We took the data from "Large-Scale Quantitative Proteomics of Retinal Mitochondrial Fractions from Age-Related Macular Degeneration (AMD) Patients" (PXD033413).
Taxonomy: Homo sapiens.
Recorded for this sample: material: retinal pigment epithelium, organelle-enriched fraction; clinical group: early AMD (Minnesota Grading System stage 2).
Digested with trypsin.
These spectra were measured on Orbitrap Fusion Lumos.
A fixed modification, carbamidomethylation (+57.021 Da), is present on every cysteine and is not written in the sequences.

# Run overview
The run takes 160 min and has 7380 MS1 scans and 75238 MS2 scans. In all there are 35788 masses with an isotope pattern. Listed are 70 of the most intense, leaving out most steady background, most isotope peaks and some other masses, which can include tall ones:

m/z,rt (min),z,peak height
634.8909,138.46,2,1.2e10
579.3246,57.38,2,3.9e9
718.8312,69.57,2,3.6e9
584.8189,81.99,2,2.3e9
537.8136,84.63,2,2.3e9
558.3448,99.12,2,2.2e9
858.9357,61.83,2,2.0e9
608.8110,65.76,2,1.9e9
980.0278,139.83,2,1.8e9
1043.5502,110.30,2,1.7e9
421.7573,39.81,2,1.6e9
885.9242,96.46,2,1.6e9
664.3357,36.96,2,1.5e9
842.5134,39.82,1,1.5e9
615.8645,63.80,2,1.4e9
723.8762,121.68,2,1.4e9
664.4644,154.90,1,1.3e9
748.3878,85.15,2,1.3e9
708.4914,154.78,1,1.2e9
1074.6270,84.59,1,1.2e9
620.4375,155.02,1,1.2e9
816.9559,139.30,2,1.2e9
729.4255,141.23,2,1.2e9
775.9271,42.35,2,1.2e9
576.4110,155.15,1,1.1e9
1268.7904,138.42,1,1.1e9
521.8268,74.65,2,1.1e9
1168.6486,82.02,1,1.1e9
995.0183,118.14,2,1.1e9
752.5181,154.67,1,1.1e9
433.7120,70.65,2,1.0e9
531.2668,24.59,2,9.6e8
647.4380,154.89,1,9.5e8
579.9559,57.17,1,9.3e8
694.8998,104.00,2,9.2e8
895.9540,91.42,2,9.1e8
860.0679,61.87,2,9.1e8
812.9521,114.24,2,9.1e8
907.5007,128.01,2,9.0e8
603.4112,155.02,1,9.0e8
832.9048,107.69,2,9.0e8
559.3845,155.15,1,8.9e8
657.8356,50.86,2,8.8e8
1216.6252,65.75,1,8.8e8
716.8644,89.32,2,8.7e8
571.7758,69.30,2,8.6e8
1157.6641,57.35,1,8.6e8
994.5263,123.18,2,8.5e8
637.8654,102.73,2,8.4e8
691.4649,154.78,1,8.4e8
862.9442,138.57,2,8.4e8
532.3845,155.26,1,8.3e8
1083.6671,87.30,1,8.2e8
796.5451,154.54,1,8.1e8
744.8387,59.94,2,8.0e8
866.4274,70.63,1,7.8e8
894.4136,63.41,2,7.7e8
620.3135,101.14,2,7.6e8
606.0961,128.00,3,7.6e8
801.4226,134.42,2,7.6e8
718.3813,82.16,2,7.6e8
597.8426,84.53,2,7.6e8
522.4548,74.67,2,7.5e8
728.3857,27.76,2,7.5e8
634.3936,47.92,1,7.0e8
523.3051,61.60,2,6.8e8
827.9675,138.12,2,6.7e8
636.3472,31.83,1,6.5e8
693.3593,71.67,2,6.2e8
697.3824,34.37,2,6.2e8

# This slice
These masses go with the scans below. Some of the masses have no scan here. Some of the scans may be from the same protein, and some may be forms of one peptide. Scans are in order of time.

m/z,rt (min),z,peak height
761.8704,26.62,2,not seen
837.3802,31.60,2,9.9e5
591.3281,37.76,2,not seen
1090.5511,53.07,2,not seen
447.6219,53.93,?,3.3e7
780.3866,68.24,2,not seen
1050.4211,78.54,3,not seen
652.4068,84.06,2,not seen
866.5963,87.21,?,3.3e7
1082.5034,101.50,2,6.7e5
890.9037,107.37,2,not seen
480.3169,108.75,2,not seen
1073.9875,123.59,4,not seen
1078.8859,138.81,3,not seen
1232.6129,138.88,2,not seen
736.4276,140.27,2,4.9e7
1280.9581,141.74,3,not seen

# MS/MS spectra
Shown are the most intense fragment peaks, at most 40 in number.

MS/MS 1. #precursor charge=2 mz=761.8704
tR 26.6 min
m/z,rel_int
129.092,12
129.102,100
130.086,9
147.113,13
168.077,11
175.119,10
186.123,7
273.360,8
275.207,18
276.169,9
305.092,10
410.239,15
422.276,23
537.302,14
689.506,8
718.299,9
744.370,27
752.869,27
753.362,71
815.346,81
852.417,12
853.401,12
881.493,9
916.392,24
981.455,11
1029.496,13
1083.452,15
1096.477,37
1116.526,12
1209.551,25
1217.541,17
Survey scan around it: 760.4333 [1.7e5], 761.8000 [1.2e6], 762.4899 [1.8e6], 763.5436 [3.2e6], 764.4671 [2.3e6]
Peptide call: QGKLDEAEDDFKK (0.99)
From: DnaJ homolog subfamily C member 3 (DNAJC3, Q13217)
Matched peaks:
- 147.113: y1
- 275.207: y2
- 422.276: y3
- 537.302: y4
- 852.417: y7
- 981.455: y8
- 1096.477: y9
- 1209.551: y10
- 129.102: y1-18
- 130.086: y1-17
- 168.077: b2-18
- 410.239: b4-17
- 853.401: b8-18
- 1083.452: b10-18
- 752.869: parent-18^2
- 753.362: parent-17^2
- 186.123: internal GK
- 276.169: internal FK

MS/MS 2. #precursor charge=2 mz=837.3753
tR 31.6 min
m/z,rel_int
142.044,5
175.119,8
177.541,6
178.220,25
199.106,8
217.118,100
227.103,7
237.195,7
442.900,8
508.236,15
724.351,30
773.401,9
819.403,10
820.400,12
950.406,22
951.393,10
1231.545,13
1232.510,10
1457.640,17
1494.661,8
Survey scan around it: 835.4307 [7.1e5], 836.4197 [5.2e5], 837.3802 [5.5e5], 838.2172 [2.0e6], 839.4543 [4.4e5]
Peptide call: KFQEQECPPSPEPT (0.60); else none of these (0.40)
From: Ras-related protein R-Ras2 (RRAS2, P62070), if the peptide is right
Matched peaks:
- 217.118: y2
- 724.351: y7
- 950.406: b7
- 1231.545: b10
- 1457.640: b12
- 199.106: y2-18
- 227.103: internal PE

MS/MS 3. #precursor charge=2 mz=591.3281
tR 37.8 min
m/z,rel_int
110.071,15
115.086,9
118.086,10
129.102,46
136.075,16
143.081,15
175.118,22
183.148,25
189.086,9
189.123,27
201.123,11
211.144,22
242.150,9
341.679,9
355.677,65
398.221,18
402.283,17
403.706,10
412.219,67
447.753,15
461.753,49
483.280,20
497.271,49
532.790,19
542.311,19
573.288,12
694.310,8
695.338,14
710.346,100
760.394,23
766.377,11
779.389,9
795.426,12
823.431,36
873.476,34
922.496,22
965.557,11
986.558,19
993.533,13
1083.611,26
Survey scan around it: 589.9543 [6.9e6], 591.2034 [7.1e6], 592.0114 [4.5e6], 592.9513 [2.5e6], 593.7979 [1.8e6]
Peptide call: KVETDHIVAAV (0.99)
From: Apoptosis-inducing factor 1, mitochondrial (AIFM1, O95831)
Matched peaks:
- 118.086: y1
- 189.123: y2
- 573.288: b5
- 710.346: b6
- 355.677: b6^2
- 823.431: b7
- 412.219: b7^2
- 922.496: b8
- 461.753: b8^2
- 993.533: b9
- 497.271: b9^2
- 532.790: b10^2
- 242.150: y3-18
- 211.144: b2-17
- 403.706: b7-17^2
- 115.086: internal AA-28
- 143.081: internal AA
- 110.071: imm H

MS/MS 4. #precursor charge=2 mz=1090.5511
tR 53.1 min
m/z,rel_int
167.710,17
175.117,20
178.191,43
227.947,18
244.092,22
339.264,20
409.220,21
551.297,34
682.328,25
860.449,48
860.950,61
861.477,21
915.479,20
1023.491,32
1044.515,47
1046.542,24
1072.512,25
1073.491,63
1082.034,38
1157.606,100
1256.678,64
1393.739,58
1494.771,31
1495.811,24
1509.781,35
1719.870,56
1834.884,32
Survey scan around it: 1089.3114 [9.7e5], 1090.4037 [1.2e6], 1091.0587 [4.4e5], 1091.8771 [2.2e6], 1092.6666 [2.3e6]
Peptide call: AFQNPQTHVIENLHAAAYR (0.99)
From: Cytochrome b-c1 complex subunit 2, mitochondrial (UQCRC2, P22695)
Matched peaks:
- 175.117: y1
- 409.220: y3
- 551.297: y5
- 915.479: y8
- 1044.515: y9
- 1157.606: y10
- 1256.678: y11
- 1393.739: y12
- 1494.771: y13
- 1719.870: y15
- 860.449: y15^2
- 1023.491: b9
- 1046.542: y18-17^2
- 1082.034: parent-17^2
- 244.092: internal EN
- 860.950: y15^2 M+1

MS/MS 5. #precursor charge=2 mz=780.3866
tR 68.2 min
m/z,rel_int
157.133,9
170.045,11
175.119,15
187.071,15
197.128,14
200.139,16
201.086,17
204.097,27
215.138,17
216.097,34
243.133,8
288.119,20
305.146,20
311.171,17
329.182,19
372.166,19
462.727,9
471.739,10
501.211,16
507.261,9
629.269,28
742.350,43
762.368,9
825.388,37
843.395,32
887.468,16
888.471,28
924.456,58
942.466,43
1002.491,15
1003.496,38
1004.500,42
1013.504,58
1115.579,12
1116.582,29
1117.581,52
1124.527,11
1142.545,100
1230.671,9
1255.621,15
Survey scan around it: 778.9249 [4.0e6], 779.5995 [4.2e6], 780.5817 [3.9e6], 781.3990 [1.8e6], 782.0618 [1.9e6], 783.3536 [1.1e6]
Peptide call: AYHEQLTVAEITNA (0.99)
From: Tubulin alpha-1C chain (TUBA1C, Q9BQE3)
Matched peaks:
- 204.097: y2
- 305.146: y3
- 372.166: b3
- 501.211: b4
- 629.269: b5
- 742.350: b6
- 843.395: b7
- 942.466: b8
- 471.739: b8^2
- 1013.504: b9
- 507.261: b9^2
- 1142.545: b10
- 1255.621: b11
- 187.071: y2-17
- 288.119: y3-17
- 825.388: b7-18
- 924.456: b8-18
- 462.727: b8-18^2
- 1124.527: b10-18
- 197.128: internal LT-18
- 201.086: internal AE
- 215.138: internal LT
- 216.097: internal TN
- 243.133: internal EI
- 311.171: internal ITN-18
- 329.182: internal ITN

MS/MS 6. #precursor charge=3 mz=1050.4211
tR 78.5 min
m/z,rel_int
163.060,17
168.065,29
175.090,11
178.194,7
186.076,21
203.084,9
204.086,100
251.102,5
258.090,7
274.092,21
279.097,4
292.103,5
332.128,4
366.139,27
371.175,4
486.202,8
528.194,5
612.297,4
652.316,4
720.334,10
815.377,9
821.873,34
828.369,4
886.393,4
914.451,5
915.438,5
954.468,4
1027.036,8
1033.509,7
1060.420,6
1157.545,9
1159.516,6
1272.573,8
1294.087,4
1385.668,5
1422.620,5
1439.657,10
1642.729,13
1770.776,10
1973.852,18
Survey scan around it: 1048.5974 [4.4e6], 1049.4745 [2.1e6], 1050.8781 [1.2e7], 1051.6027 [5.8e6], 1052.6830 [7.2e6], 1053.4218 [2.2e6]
Peptide call: AMEPCLDGWVYNSTK with an N-glycan of about 1378 Da, composition not settled (0.90)
From: Organic anion transporter 3 (SLC22A8, Q8TCC7)
Matched peaks:
- 612.297: y5
- 954.468: y8
- 1439.657: y12
- 720.334: y12^2
- 203.084: b2
- 332.128: b3
- 1060.420: b9
- 1422.620: y12-17
- 175.090: a2
- 168.065: ox HexNAc-2H2O
- 186.076: ox HexNAc-H2O
- 204.086: ox HexNAc
- 366.139: ox HexHexNAc
- 528.194: ox Hex2HexNAc
- 1770.776: Y0
- 1973.852: Y1
- 258.090: internal PC
- 371.175: internal PCL
- 486.202: internal PCLD

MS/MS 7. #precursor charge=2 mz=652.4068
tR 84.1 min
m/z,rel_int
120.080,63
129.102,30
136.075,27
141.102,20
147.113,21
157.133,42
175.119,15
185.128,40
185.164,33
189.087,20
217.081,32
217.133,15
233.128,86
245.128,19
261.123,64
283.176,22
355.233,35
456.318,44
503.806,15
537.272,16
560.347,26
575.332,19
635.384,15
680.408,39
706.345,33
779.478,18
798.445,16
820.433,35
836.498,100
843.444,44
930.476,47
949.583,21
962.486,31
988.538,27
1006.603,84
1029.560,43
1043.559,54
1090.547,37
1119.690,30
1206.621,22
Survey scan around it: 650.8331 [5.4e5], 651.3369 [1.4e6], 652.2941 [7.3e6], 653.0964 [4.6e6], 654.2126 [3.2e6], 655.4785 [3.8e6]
Peptide call: ALIGLGVSHPVLK (0.99)
From: Cytochrome b-c1 complex subunit 2, mitochondrial (UQCRC2, P22695)
Matched peaks:
- 147.113: y1
- 456.318: y4
- 680.408: y6
- 779.478: y7
- 836.498: y8
- 949.583: y9
- 1006.603: y10
- 503.806: y10^2
- 1119.690: y11
- 560.347: y11^2
- 185.128: b2
- 355.233: b4
- 129.102: y1-18
- 157.133: a2

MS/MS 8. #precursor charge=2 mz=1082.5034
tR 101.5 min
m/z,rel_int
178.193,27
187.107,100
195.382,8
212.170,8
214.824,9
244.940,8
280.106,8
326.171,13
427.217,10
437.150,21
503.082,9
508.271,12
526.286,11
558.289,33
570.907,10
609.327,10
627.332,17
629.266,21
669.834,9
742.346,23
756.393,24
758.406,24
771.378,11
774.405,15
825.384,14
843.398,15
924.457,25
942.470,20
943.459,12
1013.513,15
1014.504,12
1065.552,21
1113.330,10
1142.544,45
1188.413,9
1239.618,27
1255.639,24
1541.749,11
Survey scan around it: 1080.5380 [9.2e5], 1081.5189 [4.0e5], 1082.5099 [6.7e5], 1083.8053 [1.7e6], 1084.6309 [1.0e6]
Relative to scan 5, this peptide measures about 604.23 Da heavier. Recurring here: that scan's b5, b6, b7, b8, b9, b10 and b11.
Peptide call: AYHEQLTVAEITNACFEPA (0.99)
From: Tubulin alpha-1C chain (TUBA1C, Q9BQE3)
Matched peaks:
- 187.107: y2
- 629.266: b5
- 742.346: b6
- 843.398: b7
- 942.470: b8
- 1013.513: b9
- 1142.544: b10
- 1255.639: b11
- 1541.749: b14
- 771.378: b14^2
- 825.384: b7-18
- 924.457: b8-18
- 669.834: b12-18^2
- 437.150: internal CFE

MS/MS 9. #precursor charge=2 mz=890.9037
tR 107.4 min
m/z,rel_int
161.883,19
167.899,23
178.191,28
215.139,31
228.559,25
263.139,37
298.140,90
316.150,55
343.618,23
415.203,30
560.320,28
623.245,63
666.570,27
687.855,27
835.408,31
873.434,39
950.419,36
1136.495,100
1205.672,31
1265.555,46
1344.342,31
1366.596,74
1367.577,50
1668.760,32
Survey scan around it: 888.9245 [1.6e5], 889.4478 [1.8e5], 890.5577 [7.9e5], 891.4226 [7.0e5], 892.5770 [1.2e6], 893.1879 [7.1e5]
Peptide call: DSIVTEWDLVCNSN(deam)K (0.55); else DSIVTEWDLVCN(deam)SNK (0.45)
The site of the modification is ambiguous.
From: Organic anion transporter 3 (SLC22A8, Q8TCC7)
Matched peaks (top candidate):
- 623.245: y5
- 835.408: y7
- 950.419: y8
- 1136.495: y9
- 1265.555: y10
- 1366.596: y11
- 316.150: b3
- 298.140: b3-18

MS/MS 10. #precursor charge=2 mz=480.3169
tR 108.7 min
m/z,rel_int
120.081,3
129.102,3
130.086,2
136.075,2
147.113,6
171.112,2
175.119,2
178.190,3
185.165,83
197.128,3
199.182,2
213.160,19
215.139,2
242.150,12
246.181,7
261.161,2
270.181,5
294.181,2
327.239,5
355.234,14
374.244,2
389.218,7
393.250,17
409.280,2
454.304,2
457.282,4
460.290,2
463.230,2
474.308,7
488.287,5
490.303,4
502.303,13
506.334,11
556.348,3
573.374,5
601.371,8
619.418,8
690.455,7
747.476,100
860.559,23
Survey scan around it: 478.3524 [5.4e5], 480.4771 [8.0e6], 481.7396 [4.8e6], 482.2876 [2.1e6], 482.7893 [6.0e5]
Peptide call: VLGALLFVK (0.99)
From: Trafficking protein particle complex subunit 5 (TRAPPC5, Q8IUR0)
Matched peaks:
- 147.113: y1
- 246.181: y2
- 393.250: y3
- 506.334: y4
- 619.418: y5
- 690.455: y6
- 747.476: y7
- 374.244: y7^2
- 860.559: y8
- 213.160: b2
- 270.181: b3
- 454.304: b5
- 129.102: y1-18
- 130.086: y1-17
- 185.165: a2
- 171.112: internal LG
- 242.150: internal LGA
- 261.161: internal LF
- 355.234: internal LGAL
- 120.081: imm F

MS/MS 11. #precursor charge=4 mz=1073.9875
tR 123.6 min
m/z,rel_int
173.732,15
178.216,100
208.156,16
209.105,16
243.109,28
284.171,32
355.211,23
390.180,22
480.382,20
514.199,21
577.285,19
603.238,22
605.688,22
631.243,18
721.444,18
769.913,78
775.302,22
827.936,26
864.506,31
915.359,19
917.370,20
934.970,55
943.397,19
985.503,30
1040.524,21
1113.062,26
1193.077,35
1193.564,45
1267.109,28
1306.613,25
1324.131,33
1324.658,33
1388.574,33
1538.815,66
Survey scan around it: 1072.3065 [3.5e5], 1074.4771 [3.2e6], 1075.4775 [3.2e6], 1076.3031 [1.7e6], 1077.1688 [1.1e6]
Peptide call: ATDPSMSEQDWSAIQNFCEQVNTDPNGPTHAPWLLAHK (0.60); else none of these (0.40)
From: ADP-ribosylation factor-binding protein GGA2 (GGA2, Q9UJY4), if the peptide is right
Matched peaks:
- 284.171: y2
- 355.211: y3
- 864.506: y7
- 1538.815: y14
- 769.913: y14^2
- 934.970: y17^2
- 1113.062: y20^2
- 1193.077: y21^2
- 603.238: b6

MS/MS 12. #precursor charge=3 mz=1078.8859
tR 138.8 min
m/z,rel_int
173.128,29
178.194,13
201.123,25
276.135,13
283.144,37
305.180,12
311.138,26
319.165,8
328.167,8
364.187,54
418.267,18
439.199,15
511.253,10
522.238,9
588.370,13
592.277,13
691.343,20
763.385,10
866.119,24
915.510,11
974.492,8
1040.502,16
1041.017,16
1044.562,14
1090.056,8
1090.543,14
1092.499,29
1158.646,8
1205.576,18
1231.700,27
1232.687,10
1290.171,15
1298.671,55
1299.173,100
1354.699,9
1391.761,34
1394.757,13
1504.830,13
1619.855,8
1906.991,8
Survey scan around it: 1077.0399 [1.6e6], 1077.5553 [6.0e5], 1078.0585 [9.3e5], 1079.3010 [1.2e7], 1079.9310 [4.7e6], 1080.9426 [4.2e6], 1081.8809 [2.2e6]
Peptide call: SIYFQPPSFYVSAQDLPHIENGGVAVLTGK (0.90)
From: Apoptosis-inducing factor 1, mitochondrial (AIFM1, O95831)
Matched peaks:
- 305.180: y3
- 418.267: y4
- 588.370: y6
- 915.510: y10
- 1044.562: y11
- 1391.761: y14
- 1504.830: y15
- 1619.855: y16
- 1298.671: y25^2
- 201.123: b2
- 364.187: b3
- 511.253: b4
- 1290.171: y25-17^2
- 173.128: a2
- 439.199: internal YFQ
- 592.277: internal PPSFY
- 691.343: internal PPSFYV
- 1299.173: y25^2 M+1

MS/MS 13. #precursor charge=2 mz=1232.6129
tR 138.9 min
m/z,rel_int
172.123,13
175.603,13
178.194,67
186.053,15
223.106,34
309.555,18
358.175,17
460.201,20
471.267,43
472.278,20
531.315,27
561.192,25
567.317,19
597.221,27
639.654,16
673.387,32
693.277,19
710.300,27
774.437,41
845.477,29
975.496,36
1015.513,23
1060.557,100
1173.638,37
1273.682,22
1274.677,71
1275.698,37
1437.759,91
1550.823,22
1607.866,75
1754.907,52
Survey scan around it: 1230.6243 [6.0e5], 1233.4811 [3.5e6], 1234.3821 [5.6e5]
Peptide call: SYSDSGLFGIYTISQATAAGDVIK (0.99)
From: Cytochrome b-c1 complex subunit 2, mitochondrial (UQCRC2, P22695)
Matched peaks:
- 531.315: y5
- 673.387: y7
- 774.437: y8
- 845.477: y9
- 1060.557: y11
- 1173.638: y12
- 1274.677: y13
- 1437.759: y14
- 1550.823: y15
- 1607.866: y16
- 1754.907: y17
- 597.221: b6
- 710.300: b7
- 223.106: a2

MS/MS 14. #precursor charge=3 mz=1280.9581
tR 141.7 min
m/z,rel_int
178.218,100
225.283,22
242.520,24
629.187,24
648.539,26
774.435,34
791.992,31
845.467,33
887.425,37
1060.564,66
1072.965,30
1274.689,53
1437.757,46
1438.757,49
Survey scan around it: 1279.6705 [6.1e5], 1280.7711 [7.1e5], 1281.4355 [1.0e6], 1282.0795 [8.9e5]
Against scan 13, this peptide measures about 1376.64 Da heavier. Shared peaks include that scan's y8, y9, y11, y13 and y14.
Peptide call: ATQQPFDVSAFNASYSDSGLFGIYTISQATAAGDVIK (0.60); else none of these (0.40)
From: Cytochrome b-c1 complex subunit 2, mitochondrial (UQCRC2, P22695), if the peptide is right
Matched peaks:
- 774.435: y8
- 845.467: y9
- 1060.564: y11
- 1274.689: y13
- 1437.757: y14
- 887.425: b8
- 1438.757: y14 M+1

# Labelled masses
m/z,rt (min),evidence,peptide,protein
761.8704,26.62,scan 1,QGKLDEAEDDFKK,DNAJC3
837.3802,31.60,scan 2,KFQEQECPPSPEPT (uncertain),"RRAS2, if the peptide is right"
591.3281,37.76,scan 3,KVETDHIVAAV,AIFM1
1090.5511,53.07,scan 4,AFQNPQTHVIENLHAAAYR,UQCRC2
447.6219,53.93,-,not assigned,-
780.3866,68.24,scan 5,AYHEQLTVAEITNA,TUBA1C
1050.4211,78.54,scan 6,"AMEPCLDGWVYNSTK with an N-glycan of about 1378 Da, composition not settled",SLC22A8
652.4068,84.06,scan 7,ALIGLGVSHPVLK,UQCRC2
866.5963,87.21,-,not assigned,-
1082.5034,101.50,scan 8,AYHEQLTVAEITNACFEPA,TUBA1C
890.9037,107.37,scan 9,DSIVTEWDLVCNSN(deam)K (site uncertain),SLC22A8
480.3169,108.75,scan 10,VLGALLFVK,TRAPPC5
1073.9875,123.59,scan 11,ATDPSMSEQDWSAIQNFCEQVNTDPNGPTHAPWLLAHK (uncertain),"GGA2, if the peptide is right"
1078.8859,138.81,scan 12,SIYFQPPSFYVSAQDLPHIENGGVAVLTGK,AIFM1
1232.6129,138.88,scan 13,SYSDSGLFGIYTISQATAAGDVIK,UQCRC2
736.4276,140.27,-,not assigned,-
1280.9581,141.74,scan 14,ATQQPFDVSAFNASYSDSGLFGIYTISQATAAGDVIK (uncertain),"UQCRC2, if the peptide is right"

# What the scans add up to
- Scans 3 and 12: 2 peptides of Apoptosis-inducing factor 1, mitochondrial (AIFM1, O95831). These scans cover residues 202-231 and 388-398 of its 613 residues.
- Scans 4, 7 and 13: 3 peptides of Cytochrome b-c1 complex subunit 2, mitochondrial (UQCRC2, P22695). These scans cover residues 165-183, 219-231 and 329-352 of its 453 residues. Scan 14 may belong here too.
- Scans 5 and 8: 2 peptides of Tubulin alpha-1C chain (TUBA1C, Q9BQE3). These scans cover residues 281-299 of its 449 residues.
- Scans 6 and 9: 2 peptides of Organic anion transporter 3 (SLC22A8, Q8TCC7). These scans cover residues 91-120 of its 542 residues.